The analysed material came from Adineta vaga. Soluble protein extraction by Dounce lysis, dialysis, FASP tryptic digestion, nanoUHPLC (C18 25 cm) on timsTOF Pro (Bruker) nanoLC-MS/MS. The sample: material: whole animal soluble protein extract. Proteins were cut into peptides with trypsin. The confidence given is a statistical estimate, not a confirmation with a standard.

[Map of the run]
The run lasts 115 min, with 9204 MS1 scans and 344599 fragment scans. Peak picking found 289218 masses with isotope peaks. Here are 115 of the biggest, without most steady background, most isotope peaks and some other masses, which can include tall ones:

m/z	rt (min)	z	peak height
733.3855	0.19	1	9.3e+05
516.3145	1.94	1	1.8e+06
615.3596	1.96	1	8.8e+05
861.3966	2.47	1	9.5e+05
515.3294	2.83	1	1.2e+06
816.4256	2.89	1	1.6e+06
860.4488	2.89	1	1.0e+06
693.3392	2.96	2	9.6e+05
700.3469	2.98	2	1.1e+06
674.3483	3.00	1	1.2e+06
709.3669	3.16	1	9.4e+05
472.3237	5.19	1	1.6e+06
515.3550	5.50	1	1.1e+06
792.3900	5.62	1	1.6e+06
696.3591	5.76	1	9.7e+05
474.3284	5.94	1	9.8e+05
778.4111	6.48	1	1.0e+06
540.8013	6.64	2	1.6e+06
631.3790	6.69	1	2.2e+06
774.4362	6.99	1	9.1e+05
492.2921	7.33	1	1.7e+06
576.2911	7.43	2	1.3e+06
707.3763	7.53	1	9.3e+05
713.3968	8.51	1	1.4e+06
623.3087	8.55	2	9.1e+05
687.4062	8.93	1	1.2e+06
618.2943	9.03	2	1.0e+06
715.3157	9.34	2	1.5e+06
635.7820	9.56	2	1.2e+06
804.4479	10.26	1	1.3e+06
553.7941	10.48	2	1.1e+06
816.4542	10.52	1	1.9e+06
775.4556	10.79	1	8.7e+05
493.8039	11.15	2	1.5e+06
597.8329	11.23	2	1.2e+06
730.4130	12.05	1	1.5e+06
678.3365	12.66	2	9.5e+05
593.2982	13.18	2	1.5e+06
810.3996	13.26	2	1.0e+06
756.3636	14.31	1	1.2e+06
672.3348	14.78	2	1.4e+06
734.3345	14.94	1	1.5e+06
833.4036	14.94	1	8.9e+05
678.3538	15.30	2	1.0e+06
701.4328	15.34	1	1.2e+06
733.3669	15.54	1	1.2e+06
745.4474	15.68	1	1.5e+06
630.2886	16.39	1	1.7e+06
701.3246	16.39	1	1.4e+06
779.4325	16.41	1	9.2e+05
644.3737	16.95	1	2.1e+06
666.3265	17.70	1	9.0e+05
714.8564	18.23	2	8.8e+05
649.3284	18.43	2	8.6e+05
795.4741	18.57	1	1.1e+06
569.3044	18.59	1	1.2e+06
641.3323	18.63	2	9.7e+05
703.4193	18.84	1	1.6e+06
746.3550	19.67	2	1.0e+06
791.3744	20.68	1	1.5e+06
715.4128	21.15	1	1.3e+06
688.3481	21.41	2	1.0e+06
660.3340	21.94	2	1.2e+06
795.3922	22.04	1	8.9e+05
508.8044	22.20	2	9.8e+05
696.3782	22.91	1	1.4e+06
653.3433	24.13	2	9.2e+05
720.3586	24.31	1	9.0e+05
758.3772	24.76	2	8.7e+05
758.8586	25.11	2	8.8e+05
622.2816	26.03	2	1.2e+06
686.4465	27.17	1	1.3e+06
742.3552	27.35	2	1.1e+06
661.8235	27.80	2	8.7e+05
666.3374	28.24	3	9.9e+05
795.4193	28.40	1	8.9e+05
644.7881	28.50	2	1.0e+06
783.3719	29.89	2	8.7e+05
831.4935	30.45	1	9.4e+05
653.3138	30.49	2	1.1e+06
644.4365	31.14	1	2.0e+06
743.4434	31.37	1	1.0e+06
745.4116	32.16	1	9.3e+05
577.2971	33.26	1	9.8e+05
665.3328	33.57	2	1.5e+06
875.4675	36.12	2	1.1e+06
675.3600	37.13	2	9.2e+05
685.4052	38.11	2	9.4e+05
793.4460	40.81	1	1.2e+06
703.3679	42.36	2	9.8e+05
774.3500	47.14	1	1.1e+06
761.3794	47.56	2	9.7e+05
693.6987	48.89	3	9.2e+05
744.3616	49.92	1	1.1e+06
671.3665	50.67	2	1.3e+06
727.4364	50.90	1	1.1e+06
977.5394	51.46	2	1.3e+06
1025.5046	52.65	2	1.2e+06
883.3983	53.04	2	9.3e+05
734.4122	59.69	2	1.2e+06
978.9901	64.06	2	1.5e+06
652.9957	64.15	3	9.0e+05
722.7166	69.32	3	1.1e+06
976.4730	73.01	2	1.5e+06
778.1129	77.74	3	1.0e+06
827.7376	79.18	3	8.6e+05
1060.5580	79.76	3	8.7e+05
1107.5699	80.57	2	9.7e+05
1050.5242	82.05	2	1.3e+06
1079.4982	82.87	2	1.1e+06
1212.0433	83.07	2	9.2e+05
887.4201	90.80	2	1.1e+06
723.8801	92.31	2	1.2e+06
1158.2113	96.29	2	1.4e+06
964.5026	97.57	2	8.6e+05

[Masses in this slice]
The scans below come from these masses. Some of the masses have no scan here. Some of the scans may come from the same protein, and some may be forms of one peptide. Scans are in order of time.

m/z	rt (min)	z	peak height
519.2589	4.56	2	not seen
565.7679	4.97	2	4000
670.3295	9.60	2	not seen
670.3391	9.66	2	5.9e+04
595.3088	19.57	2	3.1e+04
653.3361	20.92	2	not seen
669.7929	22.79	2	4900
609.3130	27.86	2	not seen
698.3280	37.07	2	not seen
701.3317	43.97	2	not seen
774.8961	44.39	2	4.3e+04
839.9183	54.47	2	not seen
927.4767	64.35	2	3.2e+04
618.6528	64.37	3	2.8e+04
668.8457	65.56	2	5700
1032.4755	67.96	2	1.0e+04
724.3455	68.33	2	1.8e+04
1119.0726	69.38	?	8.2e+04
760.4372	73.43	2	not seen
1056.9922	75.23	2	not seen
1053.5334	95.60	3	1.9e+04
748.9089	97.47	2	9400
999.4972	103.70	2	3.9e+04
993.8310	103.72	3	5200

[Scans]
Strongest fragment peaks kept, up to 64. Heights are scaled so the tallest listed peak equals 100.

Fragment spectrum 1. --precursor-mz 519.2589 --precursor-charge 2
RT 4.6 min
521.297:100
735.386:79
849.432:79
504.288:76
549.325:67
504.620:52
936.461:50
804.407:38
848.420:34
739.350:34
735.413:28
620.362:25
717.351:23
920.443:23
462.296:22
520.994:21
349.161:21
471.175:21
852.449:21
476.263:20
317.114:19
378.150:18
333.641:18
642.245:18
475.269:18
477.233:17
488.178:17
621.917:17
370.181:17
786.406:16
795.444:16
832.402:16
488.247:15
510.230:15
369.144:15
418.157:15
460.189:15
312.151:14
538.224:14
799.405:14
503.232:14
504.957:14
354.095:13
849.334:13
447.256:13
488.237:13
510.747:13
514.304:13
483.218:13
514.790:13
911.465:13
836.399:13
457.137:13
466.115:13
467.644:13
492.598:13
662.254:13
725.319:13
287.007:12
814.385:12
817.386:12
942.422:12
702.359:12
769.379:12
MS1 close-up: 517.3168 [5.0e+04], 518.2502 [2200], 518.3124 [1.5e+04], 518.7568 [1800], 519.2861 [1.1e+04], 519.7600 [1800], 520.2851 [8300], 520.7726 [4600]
Fragment ions:
m/z 462.296: y4
m/z 549.325: y5 +S
m/z 620.362: y6 +A
m/z 735.386: y7 +D
m/z 849.432: y8 +N
m/z 936.461: y9 +S
m/z 418.157: b4
m/z 832.402: y8-NH3
m/z 510.747: p-NH3²⁺
Proposed peptide: TSNDASITTK (confidence 99%)

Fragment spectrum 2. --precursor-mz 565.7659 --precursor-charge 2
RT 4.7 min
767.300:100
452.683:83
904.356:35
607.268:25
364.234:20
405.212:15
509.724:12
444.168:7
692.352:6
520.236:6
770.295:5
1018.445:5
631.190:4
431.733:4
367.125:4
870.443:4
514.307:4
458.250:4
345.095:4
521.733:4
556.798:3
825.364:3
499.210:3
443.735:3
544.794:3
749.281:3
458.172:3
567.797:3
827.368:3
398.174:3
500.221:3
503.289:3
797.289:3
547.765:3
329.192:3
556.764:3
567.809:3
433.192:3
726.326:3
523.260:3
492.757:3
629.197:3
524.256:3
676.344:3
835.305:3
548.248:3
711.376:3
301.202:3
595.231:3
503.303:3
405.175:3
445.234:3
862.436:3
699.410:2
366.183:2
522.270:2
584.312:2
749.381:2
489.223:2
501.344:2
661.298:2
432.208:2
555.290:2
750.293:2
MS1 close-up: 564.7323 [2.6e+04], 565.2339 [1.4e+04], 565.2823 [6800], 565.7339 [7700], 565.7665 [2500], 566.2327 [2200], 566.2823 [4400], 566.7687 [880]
Fragment ions:
m/z 405.212: y3 +ETR
m/z 520.236: y4 +D
m/z 607.268: y5 +S
m/z 767.300: y6 +C[Carbamidomethyl]
m/z 904.356: y7 +H
m/z 452.683: y7²⁺
m/z 364.234: b3 +LLH
m/z 726.326: b6 +C[Carbamidomethyl]SD
m/z 749.281: y6-H2O
m/z 444.168: y7-NH3²⁺
m/z 500.221: y8-H2O²⁺
m/z 556.764: p-H2O²⁺
Proposed peptide: LLHC[Carbamidomethyl]SDETR (confidence 99%)

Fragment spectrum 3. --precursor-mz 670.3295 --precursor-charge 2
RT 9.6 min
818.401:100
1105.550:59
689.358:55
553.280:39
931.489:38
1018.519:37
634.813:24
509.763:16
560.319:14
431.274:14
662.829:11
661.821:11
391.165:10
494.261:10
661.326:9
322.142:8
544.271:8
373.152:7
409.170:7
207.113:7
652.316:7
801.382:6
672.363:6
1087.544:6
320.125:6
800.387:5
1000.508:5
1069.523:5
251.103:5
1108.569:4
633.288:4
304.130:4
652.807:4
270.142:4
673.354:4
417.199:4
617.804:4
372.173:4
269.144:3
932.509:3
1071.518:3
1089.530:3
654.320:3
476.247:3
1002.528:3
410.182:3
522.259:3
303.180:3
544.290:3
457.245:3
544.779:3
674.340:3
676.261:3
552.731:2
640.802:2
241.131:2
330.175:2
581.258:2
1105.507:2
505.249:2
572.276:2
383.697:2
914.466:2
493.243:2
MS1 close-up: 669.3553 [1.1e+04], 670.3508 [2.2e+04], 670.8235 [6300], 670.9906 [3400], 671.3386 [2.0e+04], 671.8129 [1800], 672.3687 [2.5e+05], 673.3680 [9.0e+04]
Fragment ions:
m/z 303.180: y2 +QR
m/z 431.274: y3 +K
m/z 560.319: y4 +E
m/z 689.358: y5 +E
m/z 818.401: y6 +E
m/z 931.489: y7 +I
m/z 1018.519: y8 +S
m/z 509.763: y8²⁺
m/z 1105.550: y9 +S
m/z 553.280: y9²⁺
m/z 634.813: y10²⁺ +Y
m/z 322.142: b3 +AYS
m/z 409.170: b4 +S
m/z 522.259: b5 +I
m/z 800.387: y6-H2O
m/z 801.382: y6-NH3
m/z 914.466: y7-NH3
m/z 457.245: y7-H2O²⁺
m/z 1000.508: y8-H2O
m/z 1087.544: y9-H2O
m/z 544.271: y9-H2O²⁺
m/z 304.130: b3-H2O
m/z 391.165: b4-H2O
m/z 633.288: b6-H2O
m/z 207.113: a2
m/z 494.261: a5
m/z 661.326: p-H2O²⁺
m/z 661.821: p-NH3²⁺
m/z 251.103: int. YS
m/z 417.199: int. SSIE
Proposed peptide: AYSSIEEEKQR (confidence 99%)

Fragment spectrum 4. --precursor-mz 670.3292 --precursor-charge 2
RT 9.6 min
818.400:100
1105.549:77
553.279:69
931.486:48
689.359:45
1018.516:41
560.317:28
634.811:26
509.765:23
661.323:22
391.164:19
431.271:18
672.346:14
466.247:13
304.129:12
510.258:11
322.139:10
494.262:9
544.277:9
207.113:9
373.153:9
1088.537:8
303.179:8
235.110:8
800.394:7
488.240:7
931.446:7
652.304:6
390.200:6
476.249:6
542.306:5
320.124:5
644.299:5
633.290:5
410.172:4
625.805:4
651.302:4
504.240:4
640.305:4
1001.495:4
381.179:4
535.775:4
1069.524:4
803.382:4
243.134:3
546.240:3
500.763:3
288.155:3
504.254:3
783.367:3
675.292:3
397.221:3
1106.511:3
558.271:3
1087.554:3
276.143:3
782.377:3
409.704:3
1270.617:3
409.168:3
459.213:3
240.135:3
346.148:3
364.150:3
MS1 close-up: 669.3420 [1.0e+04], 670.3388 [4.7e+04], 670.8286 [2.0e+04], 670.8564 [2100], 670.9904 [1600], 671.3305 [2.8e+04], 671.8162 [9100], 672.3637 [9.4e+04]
Same precursor as scan 3 and at about the same time. Shared peaks include that scan's y5, y6, y7, y8, y8²⁺, y9, y9²⁺ and y10²⁺.
Fragment ions:
m/z 303.179: y2 +QR
m/z 431.271: y3 +K
m/z 560.317: y4 +E
m/z 689.359: y5 +E
m/z 818.400: y6 +E
m/z 409.704: y6²⁺
m/z 931.486: y7 +I
m/z 466.247: y7²⁺
m/z 1018.516: y8 +S
m/z 509.765: y8²⁺
m/z 1105.549: y9 +S
m/z 553.279: y9²⁺
m/z 634.811: y10²⁺ +Y
m/z 235.110: b2 +AY
m/z 322.139: b3 +S
m/z 409.168: b4 +S
m/z 651.302: b6 +IE
m/z 542.306: y4-H2O
m/z 800.394: y6-H2O
m/z 1001.495: y8-NH3
m/z 500.763: y8-H2O²⁺
m/z 1088.537: y9-NH3
m/z 544.277: y9-H2O²⁺
m/z 625.805: y10-H2O²⁺
m/z 304.129: b3-H2O
m/z 391.164: b4-H2O
m/z 504.240: b5-H2O
m/z 633.290: b6-H2O
m/z 207.113: a2
m/z 381.179: a4
m/z 661.323: p-H2O²⁺
m/z 243.134: int. IE
m/z 288.155: int. SSI
Proposed peptide: AYSSIEEEKQR (confidence 99%)

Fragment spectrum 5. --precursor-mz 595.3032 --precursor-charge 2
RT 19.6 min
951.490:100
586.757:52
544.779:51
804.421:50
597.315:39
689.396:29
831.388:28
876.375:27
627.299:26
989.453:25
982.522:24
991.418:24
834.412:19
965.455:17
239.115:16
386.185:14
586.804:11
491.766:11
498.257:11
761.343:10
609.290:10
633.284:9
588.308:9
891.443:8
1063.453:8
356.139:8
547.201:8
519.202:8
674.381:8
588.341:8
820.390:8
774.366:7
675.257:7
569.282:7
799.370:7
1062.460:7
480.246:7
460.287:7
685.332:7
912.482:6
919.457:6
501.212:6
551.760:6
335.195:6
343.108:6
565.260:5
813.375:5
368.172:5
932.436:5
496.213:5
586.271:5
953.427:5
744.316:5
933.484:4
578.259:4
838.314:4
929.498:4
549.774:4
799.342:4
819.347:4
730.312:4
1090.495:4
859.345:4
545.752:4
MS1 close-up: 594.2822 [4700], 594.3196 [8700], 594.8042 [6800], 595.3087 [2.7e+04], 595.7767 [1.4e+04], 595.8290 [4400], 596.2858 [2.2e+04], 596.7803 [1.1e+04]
Fragment ions:
m/z 460.287: y4
m/z 588.341: y5 +Q
m/z 689.396: y6 +T
m/z 804.421: y7 +D
m/z 951.490: y8 +F
m/z 544.779: y9²⁺ +H
m/z 239.115: b2 +TH
m/z 386.185: b3 +F
m/z 501.212: b4 +D
m/z 730.312: b6 +TQ
m/z 933.484: y8-H2O
m/z 368.172: b3-H2O
m/z 799.342: b7-H2O
Proposed peptide: THFDTQSVVR (confidence 99%)
Another precursor seems to contribute: QAC[Carbamidomethyl]GFEYTSK [z=2] - y3 335.195, y4 498.257, y5 627.299, y6 774.366, y7 831.388, y8 991.418, y9 1062.460

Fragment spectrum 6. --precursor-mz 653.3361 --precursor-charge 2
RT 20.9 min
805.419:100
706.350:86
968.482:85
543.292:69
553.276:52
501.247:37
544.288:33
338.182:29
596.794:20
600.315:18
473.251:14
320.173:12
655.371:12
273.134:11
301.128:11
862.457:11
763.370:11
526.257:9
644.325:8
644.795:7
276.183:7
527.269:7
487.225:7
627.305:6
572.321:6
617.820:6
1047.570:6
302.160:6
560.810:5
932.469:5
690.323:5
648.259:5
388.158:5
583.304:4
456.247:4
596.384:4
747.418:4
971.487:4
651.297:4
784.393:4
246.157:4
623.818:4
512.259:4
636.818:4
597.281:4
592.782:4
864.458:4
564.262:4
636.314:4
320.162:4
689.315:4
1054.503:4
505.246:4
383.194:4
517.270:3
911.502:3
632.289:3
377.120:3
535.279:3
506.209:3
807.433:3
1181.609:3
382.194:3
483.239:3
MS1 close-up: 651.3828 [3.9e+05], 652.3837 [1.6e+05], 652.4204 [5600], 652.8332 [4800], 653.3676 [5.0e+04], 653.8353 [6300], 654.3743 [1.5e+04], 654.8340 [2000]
Fragment ions:
m/z 246.157: y2 +AR
m/z 543.292: y5 +PAE
m/z 706.350: y6 +Y
m/z 805.419: y7 +V
m/z 968.482: y8 +Y
m/z 553.276: y9²⁺ +H
m/z 596.794: y10²⁺ +S
m/z 338.182: b3 +LSH
m/z 501.247: b4 +Y
m/z 600.315: b5 +V
m/z 763.370: b6 +Y
m/z 382.194: b6²⁺
m/z 526.257: y5-NH3
m/z 689.315: y6-NH3
m/z 320.173: b3-H2O
m/z 483.239: b4-H2O
m/z 473.251: a4
m/z 572.321: a5
m/z 644.325: p-H2O²⁺
m/z 273.134: int. HY-CO
m/z 301.128: int. HY
Proposed peptide: LSHYVYPAEAR (confidence 99%)

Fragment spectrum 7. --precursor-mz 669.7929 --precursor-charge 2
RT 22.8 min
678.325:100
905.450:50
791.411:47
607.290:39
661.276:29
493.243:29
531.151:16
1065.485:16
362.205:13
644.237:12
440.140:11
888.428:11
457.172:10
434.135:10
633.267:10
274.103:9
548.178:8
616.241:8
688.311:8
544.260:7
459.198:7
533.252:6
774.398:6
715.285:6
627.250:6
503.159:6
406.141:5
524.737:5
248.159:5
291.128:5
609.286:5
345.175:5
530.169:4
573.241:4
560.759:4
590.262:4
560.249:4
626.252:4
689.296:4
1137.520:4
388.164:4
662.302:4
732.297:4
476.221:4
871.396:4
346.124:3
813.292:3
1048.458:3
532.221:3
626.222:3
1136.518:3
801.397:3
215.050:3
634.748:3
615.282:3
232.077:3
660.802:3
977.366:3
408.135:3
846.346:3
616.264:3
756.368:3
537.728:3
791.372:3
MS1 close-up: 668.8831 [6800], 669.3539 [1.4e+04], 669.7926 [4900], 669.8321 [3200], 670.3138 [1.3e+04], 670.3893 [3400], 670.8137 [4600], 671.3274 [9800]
Fragment ions:
m/z 248.159: y2 +TK
m/z 362.205: y3 +N
m/z 493.243: y4 +M
m/z 607.290: y5 +N
m/z 678.325: y6 +A
m/z 791.411: y7 +L
m/z 905.450: y8 +N
m/z 1065.485: y9 +C[Carbamidomethyl]
m/z 533.252: y9²⁺
m/z 1136.518: y10 +A
m/z 274.103: b3 +SDA
m/z 434.135: b4 +C[Carbamidomethyl]
m/z 548.178: b5 +N
m/z 732.297: b7 +LA
m/z 846.346: b8 +N
m/z 977.366: b9 +M
m/z 345.175: y3-NH3
m/z 476.221: y4-NH3
m/z 590.262: y5-NH3
m/z 888.428: y8-NH3
m/z 1048.458: y9-NH3
m/z 524.737: y9-NH3²⁺
m/z 560.249: y10-NH3²⁺
m/z 530.169: b5-H2O
m/z 531.151: b5-NH3
m/z 644.237: b6-NH3
m/z 715.285: b7-NH3
m/z 406.141: a4
m/z 661.276: p-NH3²⁺
m/z 232.077: int. AC[Carbamidomethyl]
m/z 388.164: int. C[Carbamidomethyl]NL
m/z 1137.520: y10 isotope
Proposed peptide: SDAC[Carbamidomethyl]NLANMNTK (confidence 99%)

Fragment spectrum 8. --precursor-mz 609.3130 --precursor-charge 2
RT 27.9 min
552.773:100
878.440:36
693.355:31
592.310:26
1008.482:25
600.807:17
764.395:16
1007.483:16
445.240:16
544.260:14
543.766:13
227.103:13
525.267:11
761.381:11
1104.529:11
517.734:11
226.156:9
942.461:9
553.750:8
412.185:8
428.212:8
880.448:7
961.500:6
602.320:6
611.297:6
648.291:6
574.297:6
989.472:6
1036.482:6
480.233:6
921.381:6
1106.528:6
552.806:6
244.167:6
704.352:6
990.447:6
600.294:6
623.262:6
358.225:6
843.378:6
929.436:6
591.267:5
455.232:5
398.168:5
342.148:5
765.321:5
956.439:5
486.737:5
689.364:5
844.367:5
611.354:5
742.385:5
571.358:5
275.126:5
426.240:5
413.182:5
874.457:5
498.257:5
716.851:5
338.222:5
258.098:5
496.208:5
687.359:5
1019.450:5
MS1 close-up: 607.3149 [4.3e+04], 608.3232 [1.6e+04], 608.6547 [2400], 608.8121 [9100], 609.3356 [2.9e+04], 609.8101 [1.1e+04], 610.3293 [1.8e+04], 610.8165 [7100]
Fragment ions: no ion series assigned
Proposed peptide: no peptide assigned

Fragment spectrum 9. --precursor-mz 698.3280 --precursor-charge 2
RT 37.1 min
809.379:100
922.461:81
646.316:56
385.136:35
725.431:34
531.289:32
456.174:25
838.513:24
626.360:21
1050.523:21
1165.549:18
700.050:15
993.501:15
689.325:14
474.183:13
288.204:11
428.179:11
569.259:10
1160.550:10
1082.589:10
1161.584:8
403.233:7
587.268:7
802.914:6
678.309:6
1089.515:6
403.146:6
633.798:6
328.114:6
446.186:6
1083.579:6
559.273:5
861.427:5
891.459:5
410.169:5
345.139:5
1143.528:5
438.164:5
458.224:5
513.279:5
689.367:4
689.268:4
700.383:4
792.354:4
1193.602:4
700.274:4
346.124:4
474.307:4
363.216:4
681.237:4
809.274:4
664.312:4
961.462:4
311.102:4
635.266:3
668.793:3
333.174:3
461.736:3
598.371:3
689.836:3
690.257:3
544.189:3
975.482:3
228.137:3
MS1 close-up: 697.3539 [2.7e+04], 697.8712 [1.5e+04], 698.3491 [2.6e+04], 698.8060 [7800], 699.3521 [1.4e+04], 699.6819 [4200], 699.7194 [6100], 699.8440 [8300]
Fragment ions:
m/z 288.204: y2 +IR
m/z 403.233: y3 +D
m/z 531.289: y4 +Q
m/z 646.316: y5 +D
m/z 809.379: y6 +Y
m/z 922.461: y7 +L
m/z 461.736: y7²⁺
m/z 993.501: y8 +A
m/z 1050.523: y9 +G
m/z 1165.549: y10 +D
m/z 633.798: y11²⁺ +T
m/z 346.124: b3 +ETD
m/z 403.146: b4 +G
m/z 474.183: b5 +A
m/z 587.268: b6 +L
m/z 513.279: y4-H2O
m/z 792.354: y6-NH3
m/z 975.482: y8-H2O
m/z 328.114: b3-H2O
m/z 385.136: b4-H2O
m/z 456.174: b5-H2O
m/z 569.259: b6-H2O
m/z 446.186: a5
m/z 559.273: a6
m/z 689.325: p-H2O²⁺
m/z 345.139: int. TDGA
Proposed peptide: ETDGALYDQDIR (confidence 99%)

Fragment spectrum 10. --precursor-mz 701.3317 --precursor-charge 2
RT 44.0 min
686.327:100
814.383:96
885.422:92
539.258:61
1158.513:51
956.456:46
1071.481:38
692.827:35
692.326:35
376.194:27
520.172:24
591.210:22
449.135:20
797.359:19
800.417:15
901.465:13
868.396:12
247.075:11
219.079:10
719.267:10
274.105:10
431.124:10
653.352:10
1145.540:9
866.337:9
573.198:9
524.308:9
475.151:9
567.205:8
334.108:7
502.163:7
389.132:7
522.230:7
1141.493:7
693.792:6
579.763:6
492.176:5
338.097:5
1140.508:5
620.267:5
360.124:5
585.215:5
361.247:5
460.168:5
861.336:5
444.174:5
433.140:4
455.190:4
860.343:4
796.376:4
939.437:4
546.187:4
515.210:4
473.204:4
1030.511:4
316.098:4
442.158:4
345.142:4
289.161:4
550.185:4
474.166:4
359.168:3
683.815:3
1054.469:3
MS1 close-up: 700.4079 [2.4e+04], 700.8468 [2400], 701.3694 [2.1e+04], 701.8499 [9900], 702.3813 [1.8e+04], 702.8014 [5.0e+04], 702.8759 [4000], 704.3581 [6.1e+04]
Fragment ions:
m/z 361.247: y3 +LTK
m/z 524.308: y4 +Y
m/z 653.352: y5 +E
m/z 800.417: y6 +F
m/z 901.465: y7 +T
m/z 1030.511: y8 +E
m/z 1145.540: y9 +D
m/z 585.215: b5-NH3
m/z 860.343: b7-H2O
m/z 861.336: b7-NH3
m/z 692.326: p-H2O²⁺
m/z 692.827: p-NH3²⁺
Proposed peptide: QQDETFEYLTK (confidence 99%)

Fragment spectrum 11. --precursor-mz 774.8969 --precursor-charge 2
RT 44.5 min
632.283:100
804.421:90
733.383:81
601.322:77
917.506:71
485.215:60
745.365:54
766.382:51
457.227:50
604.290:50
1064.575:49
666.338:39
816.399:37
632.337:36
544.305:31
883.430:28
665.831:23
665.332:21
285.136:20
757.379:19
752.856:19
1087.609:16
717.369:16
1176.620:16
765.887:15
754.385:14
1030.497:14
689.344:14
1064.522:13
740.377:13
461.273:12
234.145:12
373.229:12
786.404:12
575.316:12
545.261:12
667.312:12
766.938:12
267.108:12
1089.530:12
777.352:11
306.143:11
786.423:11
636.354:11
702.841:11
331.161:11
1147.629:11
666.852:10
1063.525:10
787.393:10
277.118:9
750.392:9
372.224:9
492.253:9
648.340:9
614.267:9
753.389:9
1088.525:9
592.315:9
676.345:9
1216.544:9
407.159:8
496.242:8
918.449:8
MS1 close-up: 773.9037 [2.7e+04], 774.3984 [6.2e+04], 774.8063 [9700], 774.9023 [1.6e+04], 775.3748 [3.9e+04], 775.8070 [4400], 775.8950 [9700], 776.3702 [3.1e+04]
Fragment ions:
m/z 234.145: y2 +SK
m/z 461.273: y4 +LN
m/z 575.316: y5 +N
m/z 632.337: y6 +G
m/z 733.383: y7 +T
m/z 804.421: y8 +A
m/z 917.506: y9 +L
m/z 1064.575: y10 +F
m/z 601.322: y11²⁺ +H
m/z 485.215: b4
m/z 632.283: b5 +F
m/z 745.365: b6 +L
m/z 816.399: b7 +A
m/z 1088.525: b10 +TGN
m/z 331.161: y3-NH3
m/z 786.404: y8-H2O
m/z 787.393: y8-NH3
m/z 592.315: y11-H2O²⁺
m/z 614.267: b5-H2O
m/z 604.290: a5
m/z 717.369: a6
m/z 765.887: p-H2O²⁺
m/z 766.382: p-NH3²⁺
m/z 267.108: int. EH
m/z 277.118: int. FE
m/z 285.136: int. HF
m/z 1089.530: b10 isotope
Proposed peptide: AFEHFLATGNLNSK (confidence 99%)

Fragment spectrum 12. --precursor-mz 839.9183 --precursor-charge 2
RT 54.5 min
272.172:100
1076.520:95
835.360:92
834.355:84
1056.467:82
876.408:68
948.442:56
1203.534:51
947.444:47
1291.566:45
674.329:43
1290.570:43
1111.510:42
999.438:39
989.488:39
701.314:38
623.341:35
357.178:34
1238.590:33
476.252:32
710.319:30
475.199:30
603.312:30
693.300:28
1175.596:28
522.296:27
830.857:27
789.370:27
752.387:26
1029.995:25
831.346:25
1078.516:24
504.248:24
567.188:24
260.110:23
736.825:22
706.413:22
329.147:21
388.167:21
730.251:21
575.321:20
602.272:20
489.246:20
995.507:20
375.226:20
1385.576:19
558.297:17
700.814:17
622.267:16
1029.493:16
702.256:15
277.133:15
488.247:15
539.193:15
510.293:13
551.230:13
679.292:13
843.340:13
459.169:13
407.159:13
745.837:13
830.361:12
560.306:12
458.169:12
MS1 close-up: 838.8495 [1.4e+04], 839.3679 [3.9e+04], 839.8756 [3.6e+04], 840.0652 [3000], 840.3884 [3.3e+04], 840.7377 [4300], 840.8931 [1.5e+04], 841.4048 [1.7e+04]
Fragment ions:
m/z 560.306: y5
m/z 789.370: y7 +DN
m/z 876.408: y8 +S
m/z 989.488: y9 +I
m/z 1076.520: y10 +S
m/z 1175.596: y11 +V
m/z 357.178: b3 +LDQ
m/z 504.248: b4 +F
m/z 603.312: b5 +V
m/z 1291.566: b12
m/z 476.252: a4
m/z 575.321: a5
Proposed peptide: LDQFVSISDNDGQIK (confidence 99%)
Another precursor seems to contribute: GMAQSFGC[Carbamidomethyl]SETFLDK [z=2] - y3 375.226, b4 388.167, b5 475.199, y4 522.296, b6 622.267, y5 623.341, b7 679.292, y6 752.387, y9 1056.467, y10 1203.534, y11 1290.570

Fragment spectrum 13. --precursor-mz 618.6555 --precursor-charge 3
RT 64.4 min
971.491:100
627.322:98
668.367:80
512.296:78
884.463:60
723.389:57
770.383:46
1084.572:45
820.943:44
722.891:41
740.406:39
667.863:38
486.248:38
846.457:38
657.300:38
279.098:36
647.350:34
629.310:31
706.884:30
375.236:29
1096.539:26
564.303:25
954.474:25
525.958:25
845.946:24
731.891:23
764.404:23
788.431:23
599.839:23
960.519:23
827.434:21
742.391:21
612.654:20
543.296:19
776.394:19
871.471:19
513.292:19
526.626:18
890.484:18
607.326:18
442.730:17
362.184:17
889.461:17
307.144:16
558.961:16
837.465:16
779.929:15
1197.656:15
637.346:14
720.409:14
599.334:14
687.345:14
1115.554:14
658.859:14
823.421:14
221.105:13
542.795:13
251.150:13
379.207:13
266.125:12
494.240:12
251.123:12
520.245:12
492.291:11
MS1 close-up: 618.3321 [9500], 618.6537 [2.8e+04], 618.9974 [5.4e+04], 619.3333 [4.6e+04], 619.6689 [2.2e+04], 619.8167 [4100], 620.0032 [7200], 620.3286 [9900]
Fragment ions:
m/z 375.236: y3 +SIR
m/z 512.296: y4 +H
m/z 627.322: y5 +D
m/z 740.406: y6 +I
m/z 827.434: y7 +S
m/z 884.463: y8 +G
m/z 442.730: y8²⁺
m/z 971.491: y9 +S
m/z 486.248: y9²⁺
m/z 1084.572: y10 +L
m/z 542.795: y10²⁺
m/z 1197.656: y11 +L
m/z 599.334: y11²⁺
m/z 667.863: y12²⁺ +H
m/z 731.891: y13²⁺ +Q
m/z 788.431: y14²⁺ +I
m/z 525.958: y14³⁺
m/z 845.946: y15²⁺ +D
m/z 564.303: y15³⁺
m/z 279.098: b2 +YD
m/z 520.245: b4 +IQ
m/z 657.300: b5 +H
m/z 770.383: b6 +L
m/z 723.389: y6-NH3
m/z 954.474: y9-NH3
m/z 658.859: y12-H2O²⁺
m/z 722.891: y13-H2O²⁺
m/z 779.929: y14-NH3²⁺
m/z 1096.539: b10-H2O
m/z 742.391: a6
m/z 612.654: p-H2O³⁺
m/z 251.150: int. HL
m/z 266.125: int. QH
m/z 379.207: int. IQH
m/z 492.291: int. IQHL
m/z 494.240: int. DIQH
Proposed peptide: YDIQHLLSGSIDHSIR (confidence 99%)

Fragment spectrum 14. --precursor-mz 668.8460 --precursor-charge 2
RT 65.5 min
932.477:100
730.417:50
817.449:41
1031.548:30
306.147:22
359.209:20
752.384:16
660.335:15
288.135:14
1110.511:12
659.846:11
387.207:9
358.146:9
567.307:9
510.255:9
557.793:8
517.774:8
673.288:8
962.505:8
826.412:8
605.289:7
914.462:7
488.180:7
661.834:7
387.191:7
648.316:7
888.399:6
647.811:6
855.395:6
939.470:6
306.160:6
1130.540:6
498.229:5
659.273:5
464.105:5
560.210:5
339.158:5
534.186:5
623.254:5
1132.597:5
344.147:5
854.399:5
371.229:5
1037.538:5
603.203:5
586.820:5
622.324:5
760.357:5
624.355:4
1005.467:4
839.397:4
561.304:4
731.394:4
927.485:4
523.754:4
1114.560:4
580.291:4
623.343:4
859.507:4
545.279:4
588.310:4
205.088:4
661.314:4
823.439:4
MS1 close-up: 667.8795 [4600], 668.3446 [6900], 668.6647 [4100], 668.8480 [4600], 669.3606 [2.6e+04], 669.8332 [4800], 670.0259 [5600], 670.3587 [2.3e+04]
Fragment ions:
m/z 730.417: y6
m/z 817.449: y7 +S
m/z 932.477: y8 +D
m/z 1031.548: y9 +V
m/z 1132.597: y10 +T
m/z 306.147: b3 +GFT
m/z 914.462: y8-H2O
m/z 557.793: y10-H2O²⁺
m/z 288.135: b3-H2O
m/z 387.207: b4-H2O
m/z 659.846: p-H2O²⁺
m/z 660.335: p-NH3²⁺
m/z 358.146: int. PEM
Proposed peptide: GFTVDSPEMILK (confidence 90%)

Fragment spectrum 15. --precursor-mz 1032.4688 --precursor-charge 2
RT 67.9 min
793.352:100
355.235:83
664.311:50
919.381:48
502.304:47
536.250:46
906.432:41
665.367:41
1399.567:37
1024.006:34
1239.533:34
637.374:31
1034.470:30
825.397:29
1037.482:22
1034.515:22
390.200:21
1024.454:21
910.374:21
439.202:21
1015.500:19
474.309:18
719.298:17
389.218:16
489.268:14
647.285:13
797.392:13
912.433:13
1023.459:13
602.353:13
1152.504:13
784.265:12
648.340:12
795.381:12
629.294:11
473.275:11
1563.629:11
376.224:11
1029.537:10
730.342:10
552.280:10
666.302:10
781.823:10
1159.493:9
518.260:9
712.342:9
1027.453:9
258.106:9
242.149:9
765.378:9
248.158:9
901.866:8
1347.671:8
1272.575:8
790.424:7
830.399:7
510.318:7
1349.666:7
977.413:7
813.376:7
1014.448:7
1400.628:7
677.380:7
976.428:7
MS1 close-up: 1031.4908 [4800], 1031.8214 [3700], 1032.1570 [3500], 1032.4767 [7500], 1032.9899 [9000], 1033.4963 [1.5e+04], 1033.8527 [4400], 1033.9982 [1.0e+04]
Fragment ions:
m/z 248.158: y2 +TK
m/z 376.224: y3 +Q
m/z 536.250: y4 +C[Carbamidomethyl]
m/z 664.311: y5 +Q
m/z 793.352: y6 +E
m/z 906.432: y7 +L
m/z 1037.482: y8 +M
m/z 1152.504: y9 +D
m/z 1239.533: y10 +S
m/z 1399.567: y11 +C[Carbamidomethyl]
m/z 781.823: y12²⁺ +Y
m/z 919.381: y14²⁺ +QF
m/z 355.235: b3 +LLQ
m/z 502.304: b4 +F
m/z 665.367: b5 +Y
m/z 825.397: b6 +C[Carbamidomethyl]
m/z 912.433: b7 +S
m/z 1027.453: b8 +D
m/z 1400.628: b11 +MLE
m/z 647.285: y5-NH3
m/z 910.374: y14-H2O²⁺
m/z 648.340: b5-NH3
m/z 474.309: a4
m/z 637.374: a5
m/z 1023.459: p-H2O²⁺
m/z 242.149: int. LQ
m/z 389.218: int. LQF
m/z 439.202: int. QFY
m/z 552.280: int. LQFY
Proposed peptide: LLQFYC[Carbamidomethyl]SDMLEQC[Carbamidomethyl]QTK (confidence 99%)

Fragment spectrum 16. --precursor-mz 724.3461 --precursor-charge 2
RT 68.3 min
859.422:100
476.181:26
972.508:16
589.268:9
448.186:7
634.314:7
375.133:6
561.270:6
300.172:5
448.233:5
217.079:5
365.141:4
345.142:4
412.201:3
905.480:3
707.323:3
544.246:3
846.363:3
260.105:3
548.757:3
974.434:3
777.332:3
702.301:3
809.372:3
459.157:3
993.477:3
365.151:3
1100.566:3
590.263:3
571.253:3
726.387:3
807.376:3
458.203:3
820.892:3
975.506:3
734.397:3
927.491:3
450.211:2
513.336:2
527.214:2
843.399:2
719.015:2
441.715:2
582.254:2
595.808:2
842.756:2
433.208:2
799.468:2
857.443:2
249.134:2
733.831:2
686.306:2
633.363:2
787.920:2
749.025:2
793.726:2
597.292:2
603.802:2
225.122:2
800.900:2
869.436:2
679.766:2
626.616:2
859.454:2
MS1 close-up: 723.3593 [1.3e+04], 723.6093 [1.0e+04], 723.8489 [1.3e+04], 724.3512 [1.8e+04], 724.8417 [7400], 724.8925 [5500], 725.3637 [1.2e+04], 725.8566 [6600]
Fragment ions:
m/z 448.233: y3 +LC[Carbamidomethyl]R
m/z 634.314: y4 +W
m/z 859.422: y6 +PQ
m/z 972.508: y7 +L
m/z 1100.566: y8 +Q
m/z 217.079: b2 +TD
m/z 476.181: b4 +MQ
m/z 589.268: b5 +L
m/z 459.157: b4-NH3
m/z 571.253: b5-H2O
m/z 448.186: a4
m/z 561.270: a5
m/z 260.105: int. MQ
m/z 300.172: int. WL
m/z 375.133: int. DMQ
m/z 412.201: int. PQW
Proposed peptide: TDMQLPQWLC[Carbamidomethyl]R (confidence 99%)

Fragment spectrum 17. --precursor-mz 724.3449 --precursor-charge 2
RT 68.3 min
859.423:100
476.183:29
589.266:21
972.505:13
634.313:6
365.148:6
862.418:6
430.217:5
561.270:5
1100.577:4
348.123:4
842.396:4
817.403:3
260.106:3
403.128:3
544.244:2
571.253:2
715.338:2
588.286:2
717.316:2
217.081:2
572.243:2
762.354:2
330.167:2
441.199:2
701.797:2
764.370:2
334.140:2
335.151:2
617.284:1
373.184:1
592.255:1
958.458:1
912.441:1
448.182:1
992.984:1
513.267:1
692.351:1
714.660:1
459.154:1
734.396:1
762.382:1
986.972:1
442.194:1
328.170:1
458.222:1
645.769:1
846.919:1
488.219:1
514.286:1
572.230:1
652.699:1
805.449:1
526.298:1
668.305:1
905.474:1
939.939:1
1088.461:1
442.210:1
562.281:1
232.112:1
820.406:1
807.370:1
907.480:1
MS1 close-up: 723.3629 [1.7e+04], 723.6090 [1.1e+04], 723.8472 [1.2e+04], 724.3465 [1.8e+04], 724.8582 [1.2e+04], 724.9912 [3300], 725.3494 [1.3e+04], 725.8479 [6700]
The same precursor as scan 16 and at about the same time. Recurring here: scan 16's b2, b4, b5, y4, y6, y7 and y8.
Fragment ions:
m/z 335.151: y2 +C[Carbamidomethyl]R
m/z 634.313: y4 +WL
m/z 762.382: y5 +Q
m/z 859.423: y6 +P
m/z 430.217: y6²⁺
m/z 972.505: y7 +L
m/z 1100.577: y8 +Q
m/z 217.081: b2 +TD
m/z 348.123: b3 +M
m/z 476.183: b4 +Q
m/z 589.266: b5 +L
m/z 617.284: y4-NH3
m/z 842.396: y6-NH3
m/z 459.154: b4-NH3
m/z 571.253: b5-H2O
m/z 572.243: b5-NH3
m/z 668.305: b6-H2O
m/z 561.270: a5
m/z 715.338: p-H2O²⁺
m/z 232.112: int. MQ-CO
m/z 260.106: int. MQ
m/z 488.219: int. DMQL
Proposed peptide: TDMQLPQWLC[Carbamidomethyl]R (confidence 99%)

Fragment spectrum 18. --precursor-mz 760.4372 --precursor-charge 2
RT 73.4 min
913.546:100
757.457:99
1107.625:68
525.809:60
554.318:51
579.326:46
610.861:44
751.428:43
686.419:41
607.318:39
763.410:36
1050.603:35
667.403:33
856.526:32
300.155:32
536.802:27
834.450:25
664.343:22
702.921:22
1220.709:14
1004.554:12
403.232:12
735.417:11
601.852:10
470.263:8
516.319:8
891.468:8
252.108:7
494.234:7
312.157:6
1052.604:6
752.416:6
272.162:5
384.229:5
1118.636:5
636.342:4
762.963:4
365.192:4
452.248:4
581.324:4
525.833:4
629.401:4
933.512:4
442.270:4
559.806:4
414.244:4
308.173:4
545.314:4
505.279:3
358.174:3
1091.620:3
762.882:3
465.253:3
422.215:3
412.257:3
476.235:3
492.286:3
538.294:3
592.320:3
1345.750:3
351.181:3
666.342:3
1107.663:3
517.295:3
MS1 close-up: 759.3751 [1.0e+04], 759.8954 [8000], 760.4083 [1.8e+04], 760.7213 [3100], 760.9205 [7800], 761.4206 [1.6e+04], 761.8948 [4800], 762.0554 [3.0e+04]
Fragment ions:
m/z 403.232: y3 +LDR
m/z 516.319: y4 +L
m/z 629.401: y5 +I
m/z 686.419: y6 +G
m/z 757.457: y7 +A
m/z 856.526: y8 +V
m/z 913.546: y9 +G
m/z 1050.603: y10 +H
m/z 525.809: y10²⁺
m/z 1107.625: y11 +G
m/z 554.318: y11²⁺
m/z 1220.709: y12 +L
m/z 610.861: y12²⁺
m/z 667.403: y13²⁺ +L
m/z 702.921: y14²⁺ +A
m/z 300.155: b3 +DAL
m/z 470.263: b5 +LG
m/z 607.318: b6 +H
m/z 664.343: b7 +G
m/z 763.410: b8 +V
m/z 834.450: b9 +A
m/z 891.468: b10 +G
m/z 1004.554: b11 +I
m/z 1345.750: b14 +LLD
m/z 517.295: y10-NH3²⁺
m/z 545.314: y11-H2O²⁺
m/z 601.852: y12-H2O²⁺
m/z 452.248: b5-H2O
m/z 272.162: a3
m/z 442.270: a5
m/z 579.326: a6
m/z 735.417: a8
m/z 751.428: p-H2O²⁺
m/z 252.108: int. GHG
m/z 308.173: int. LGH
m/z 365.192: int. LGHG
Proposed peptide: DALLGHGVAGILLDR (confidence 99%)

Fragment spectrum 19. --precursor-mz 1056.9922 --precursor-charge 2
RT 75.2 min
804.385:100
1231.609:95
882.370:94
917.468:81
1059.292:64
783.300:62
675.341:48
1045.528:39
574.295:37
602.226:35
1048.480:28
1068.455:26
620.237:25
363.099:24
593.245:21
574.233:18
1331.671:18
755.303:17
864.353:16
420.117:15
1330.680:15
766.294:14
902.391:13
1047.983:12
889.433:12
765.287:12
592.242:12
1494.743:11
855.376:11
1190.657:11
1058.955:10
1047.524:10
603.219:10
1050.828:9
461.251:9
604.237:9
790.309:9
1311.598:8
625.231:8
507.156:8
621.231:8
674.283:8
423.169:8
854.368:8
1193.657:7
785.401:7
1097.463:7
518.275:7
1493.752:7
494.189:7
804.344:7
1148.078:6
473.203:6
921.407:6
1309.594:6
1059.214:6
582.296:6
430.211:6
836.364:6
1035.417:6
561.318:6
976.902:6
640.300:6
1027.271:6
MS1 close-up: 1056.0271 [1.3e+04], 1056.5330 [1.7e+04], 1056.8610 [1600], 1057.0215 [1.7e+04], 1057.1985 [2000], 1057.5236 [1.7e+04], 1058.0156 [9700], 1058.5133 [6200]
Fragment ions:
m/z 574.295: y5
m/z 675.341: y6 +T
m/z 804.385: y7 +E
m/z 917.468: y8 +I
m/z 1045.528: y9 +Q
m/z 1231.609: y10 +W
m/z 1330.680: y11 +V
m/z 1493.752: y12 +Y
m/z 363.099: b3 +C[Carbamidomethyl]SD
m/z 420.117: b4 +G
m/z 507.156: b5 +S
m/z 620.237: b6 +L
m/z 783.300: b7 +Y
m/z 882.370: b8 +V
m/z 1068.455: b9 +W
m/z 1309.594: b11 +QI
m/z 602.226: b6-H2O
m/z 765.287: b7-H2O
m/z 864.353: b8-H2O
m/z 592.242: a6
m/z 755.303: a7
m/z 854.368: a8
m/z 1047.983: p-H2O²⁺
m/z 1048.480: p-NH3²⁺
m/z 1494.743: y12 isotope
Proposed peptide: C[Carbamidomethyl]SDGSLYVWQIETGNLDR (confidence 99%)

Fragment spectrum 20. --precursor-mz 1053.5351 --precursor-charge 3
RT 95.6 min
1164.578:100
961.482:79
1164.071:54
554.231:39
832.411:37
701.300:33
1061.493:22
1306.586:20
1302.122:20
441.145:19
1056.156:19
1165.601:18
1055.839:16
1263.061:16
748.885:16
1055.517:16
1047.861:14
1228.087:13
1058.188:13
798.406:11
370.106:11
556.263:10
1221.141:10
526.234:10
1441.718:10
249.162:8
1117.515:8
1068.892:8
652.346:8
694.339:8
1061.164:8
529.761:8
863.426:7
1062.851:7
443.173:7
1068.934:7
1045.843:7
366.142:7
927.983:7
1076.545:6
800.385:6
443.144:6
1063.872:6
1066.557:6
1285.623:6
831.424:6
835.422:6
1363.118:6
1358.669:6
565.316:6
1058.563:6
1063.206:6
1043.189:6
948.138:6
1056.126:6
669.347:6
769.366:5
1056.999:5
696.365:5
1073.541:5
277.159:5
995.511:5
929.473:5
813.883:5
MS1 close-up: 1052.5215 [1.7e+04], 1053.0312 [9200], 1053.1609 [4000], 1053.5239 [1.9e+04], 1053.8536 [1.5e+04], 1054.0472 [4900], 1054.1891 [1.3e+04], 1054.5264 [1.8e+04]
Fragment ions:
m/z 529.761: y9²⁺
m/z 748.885: y13²⁺
m/z 798.406: y14²⁺ +V
m/z 1164.071: y21²⁺
m/z 1441.718: y26²⁺
m/z 961.482: y26³⁺
m/z 277.159: b2 +LY
m/z 832.411: b7
m/z 929.473: b8 +P
m/z 1076.545: b9 +F
m/z 701.300: b6-H2O
m/z 249.162: a2
m/z 1047.861: p-NH3³⁺
m/z 556.263: int. PTEDL
m/z 1164.578: y21²⁺ isotope
Proposed peptide: LYPTEDLPFTESGLVPDIIFNPHGFPSR (confidence 90%)

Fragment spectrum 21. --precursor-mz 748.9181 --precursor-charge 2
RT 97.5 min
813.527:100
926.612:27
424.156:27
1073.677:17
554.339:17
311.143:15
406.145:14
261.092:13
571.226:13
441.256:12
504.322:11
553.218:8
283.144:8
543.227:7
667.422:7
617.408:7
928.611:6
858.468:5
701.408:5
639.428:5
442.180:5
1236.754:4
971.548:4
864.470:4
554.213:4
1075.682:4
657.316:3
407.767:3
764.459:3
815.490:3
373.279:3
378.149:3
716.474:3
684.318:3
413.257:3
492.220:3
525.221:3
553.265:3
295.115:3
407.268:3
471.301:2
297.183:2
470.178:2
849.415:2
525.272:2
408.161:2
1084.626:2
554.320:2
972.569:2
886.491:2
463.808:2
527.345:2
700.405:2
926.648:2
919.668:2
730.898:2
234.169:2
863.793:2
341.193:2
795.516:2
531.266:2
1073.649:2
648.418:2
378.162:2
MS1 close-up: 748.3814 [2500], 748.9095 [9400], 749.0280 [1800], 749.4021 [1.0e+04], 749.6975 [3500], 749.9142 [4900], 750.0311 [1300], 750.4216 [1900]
Fragment ions:
m/z 373.279: y3 +ILK
m/z 504.322: y4 +M
m/z 617.408: y5 +I
m/z 716.474: y6 +V
m/z 813.527: y7 +P
m/z 407.268: y7²⁺
m/z 926.612: y8 +I
m/z 463.808: y8²⁺
m/z 1073.677: y9 +F
m/z 1236.754: y10 +Y
m/z 261.092: b2 +EM
m/z 424.156: b3 +Y
m/z 571.226: b4 +F
m/z 684.318: b5 +I
m/z 406.145: b3-H2O
m/z 553.218: b4-H2O
m/z 543.227: a4
m/z 441.256: int. PVIM
m/z 442.180: int. MYF
m/z 471.301: int. IMIL
m/z 554.339: int. PVIMI
m/z 667.422: int. PVIMIL
Proposed peptide: EMYFIPVIMILK (confidence 99%)

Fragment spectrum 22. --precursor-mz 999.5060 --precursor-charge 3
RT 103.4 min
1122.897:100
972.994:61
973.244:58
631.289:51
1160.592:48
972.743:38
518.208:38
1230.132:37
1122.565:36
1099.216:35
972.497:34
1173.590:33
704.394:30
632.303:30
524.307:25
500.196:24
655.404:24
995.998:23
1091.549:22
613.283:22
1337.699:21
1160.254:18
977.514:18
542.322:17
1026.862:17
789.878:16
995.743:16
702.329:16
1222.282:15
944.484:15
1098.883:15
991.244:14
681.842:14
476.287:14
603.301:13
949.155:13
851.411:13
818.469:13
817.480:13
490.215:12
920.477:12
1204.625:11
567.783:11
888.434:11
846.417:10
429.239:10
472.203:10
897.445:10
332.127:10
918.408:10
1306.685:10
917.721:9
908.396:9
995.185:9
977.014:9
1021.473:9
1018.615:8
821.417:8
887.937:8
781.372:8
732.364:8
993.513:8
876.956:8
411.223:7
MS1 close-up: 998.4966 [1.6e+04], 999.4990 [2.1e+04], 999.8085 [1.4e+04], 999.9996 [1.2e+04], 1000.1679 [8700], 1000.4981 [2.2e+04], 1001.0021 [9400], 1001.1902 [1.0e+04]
Fragment ions:
m/z 476.287: y4
m/z 704.394: y6 +DL
m/z 817.480: y7 +I
m/z 977.514: y8 +C[Carbamidomethyl]
m/z 1091.549: y9 +N
m/z 1204.625: y10 +L
m/z 908.396: b8
m/z 1021.473: b9 +I
m/z 567.783: b10²⁺ +L
m/z 632.303: b11²⁺ +E
m/z 681.842: b12²⁺ +V
m/z 732.364: b13²⁺ +T
m/z 789.878: b14²⁺ +D
m/z 846.417: b15²⁺ +I
m/z 887.937: b16-H2O²⁺
m/z 944.484: b17-H2O²⁺
m/z 993.513: p-H2O³⁺
m/z 888.434: b16-H2O²⁺ isotope
Proposed peptide: C[Carbamidomethyl]PHDVADLILEVTDITLNC[Carbamidomethyl]IDLSTLR (confidence 98%)

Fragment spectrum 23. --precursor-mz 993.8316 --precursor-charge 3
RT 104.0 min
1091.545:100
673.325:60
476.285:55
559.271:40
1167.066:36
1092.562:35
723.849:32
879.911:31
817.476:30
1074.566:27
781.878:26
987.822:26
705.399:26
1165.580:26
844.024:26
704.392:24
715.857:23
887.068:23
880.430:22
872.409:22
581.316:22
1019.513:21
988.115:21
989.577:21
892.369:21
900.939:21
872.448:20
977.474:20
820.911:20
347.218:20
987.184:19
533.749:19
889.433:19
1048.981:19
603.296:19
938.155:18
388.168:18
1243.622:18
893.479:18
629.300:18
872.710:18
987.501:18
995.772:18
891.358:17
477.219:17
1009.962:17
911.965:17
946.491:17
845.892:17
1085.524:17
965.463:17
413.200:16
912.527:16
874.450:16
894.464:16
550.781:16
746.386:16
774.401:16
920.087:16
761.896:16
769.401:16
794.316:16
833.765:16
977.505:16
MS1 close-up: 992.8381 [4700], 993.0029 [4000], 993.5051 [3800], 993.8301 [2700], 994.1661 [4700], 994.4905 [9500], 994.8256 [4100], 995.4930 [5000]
Fragment ions:
m/z 476.285: y4
m/z 704.392: y6 +DL
m/z 817.476: y7 +I
m/z 977.505: y8 +C[Carbamidomethyl]
m/z 1091.545: y9 +N
m/z 891.358: b8
m/z 559.271: b10²⁺ +IL
m/z 673.325: b12²⁺ +EV
m/z 723.849: b13²⁺ +T
m/z 987.822: p-H2O³⁺
Proposed peptide: C[Pyro-carbamidomethyl]PHDVADLILEVTDITLNC[Carbamidomethyl]IDLSTLR (confidence 35%)

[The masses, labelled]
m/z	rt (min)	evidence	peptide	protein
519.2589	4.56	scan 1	TSNDASITTK	DNA-directed RNA polymerase subunit beta (A0A813ZMN2)
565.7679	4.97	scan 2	LLHC[Carbamidomethyl]SDETR	DNA-directed RNA polymerase subunit beta (A0A813ZMN2)
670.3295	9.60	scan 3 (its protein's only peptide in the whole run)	AYSSIEEEKQR	Uncharacterized protein (A0A815WUB6) (rests on one peptide)
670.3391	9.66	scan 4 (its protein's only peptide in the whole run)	AYSSIEEEKQR	Uncharacterized protein (A0A815WUB6) (rests on one peptide)
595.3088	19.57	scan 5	THFDTQSVVR	DNA-directed RNA polymerase subunit beta (A0A813ZMN2)
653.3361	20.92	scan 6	LSHYVYPAEAR	DNA-directed RNA polymerase subunit beta (A0A813ZMN2)
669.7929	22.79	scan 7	SDAC[Carbamidomethyl]NLANMNTK	DNA-directed RNA polymerase subunit beta (A0A813ZMN2)
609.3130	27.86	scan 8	unknown	-
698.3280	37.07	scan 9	ETDGALYDQDIR	WD repeat-containing protein 7 (A0A814WEV3)
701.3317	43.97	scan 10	QQDETFEYLTK	DNA-directed RNA polymerase subunit beta (A0A813ZMN2)
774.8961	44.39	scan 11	AFEHFLATGNLNSK	DNA-directed RNA polymerase subunit beta (A0A813ZMN2)
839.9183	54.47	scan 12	LDQFVSISDNDGQIK	WD repeat-containing protein 7 (A0A814WEV3)
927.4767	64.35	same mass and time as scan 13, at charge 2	YDIQHLLSGSIDHSIR	WD repeat-containing protein 7 (A0A814WEV3)
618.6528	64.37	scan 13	YDIQHLLSGSIDHSIR	WD repeat-containing protein 7 (A0A814WEV3)
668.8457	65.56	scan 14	GFTVDSPEMILK	WD repeat-containing protein 7 (A0A814WEV3)
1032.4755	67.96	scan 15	LLQFYC[Carbamidomethyl]SDMLEQC[Carbamidomethyl]QTK	WD repeat-containing protein 7 (A0A814WEV3)
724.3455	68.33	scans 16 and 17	TDMQLPQWLC[Carbamidomethyl]R	WD repeat-containing protein 7 (A0A814WEV3)
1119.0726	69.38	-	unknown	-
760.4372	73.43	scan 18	DALLGHGVAGILLDR	DNA-directed RNA polymerase subunit beta (A0A813ZMN2)
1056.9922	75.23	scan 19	C[Carbamidomethyl]SDGSLYVWQIETGNLDR	WD repeat-containing protein 7 (A0A814WEV3)
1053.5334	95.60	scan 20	LYPTEDLPFTESGLVPDIIFNPHGFPSR	DNA-directed RNA polymerase subunit beta (A0A813ZMN2)
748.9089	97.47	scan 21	EMYFIPVIMILK	DNA-directed RNA polymerase subunit beta (A0A813ZMN2)
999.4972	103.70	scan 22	C[Carbamidomethyl]PHDVADLILEVTDITLNC[Carbamidomethyl]IDLSTLR	WD repeat-containing protein 7 (A0A814WEV3)
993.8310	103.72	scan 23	C[Pyro-carbamidomethyl]PHDVADLILEVTDITLNC[Carbamidomethyl]IDLSTLR (only a guess)	WD repeat-containing protein 7 (A0A814WEV3), if the peptide is right

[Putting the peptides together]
- Scans 1, 2, 5, 6, 7, 10, 11, 18, 20 and 21: 10 peptides of DNA-directed RNA polymerase subunit beta (EDS130_LOCUS9734, A0A813ZMN2, Adineta ricciae). These scans cover residues 20-30, 104-114, 158-169, 258-269, 432-441, 457-470, 985-1012, 1132-1155 and 1211-1220 of its 1227 residues.
- Scans 9, 12, 13, 14, 15, 16, 17, 19 and 22: 8 peptides of WD repeat-containing protein 7 (OKA104_LOCUS10373, A0A814WEV3, Adineta steineri). These scans cover residues 81-95, 325-335, 492-507, 591-608, 909-924, 985-996, 1052-1063 and 1215-1240 of its 1386 residues. Scan 23 may belong here too.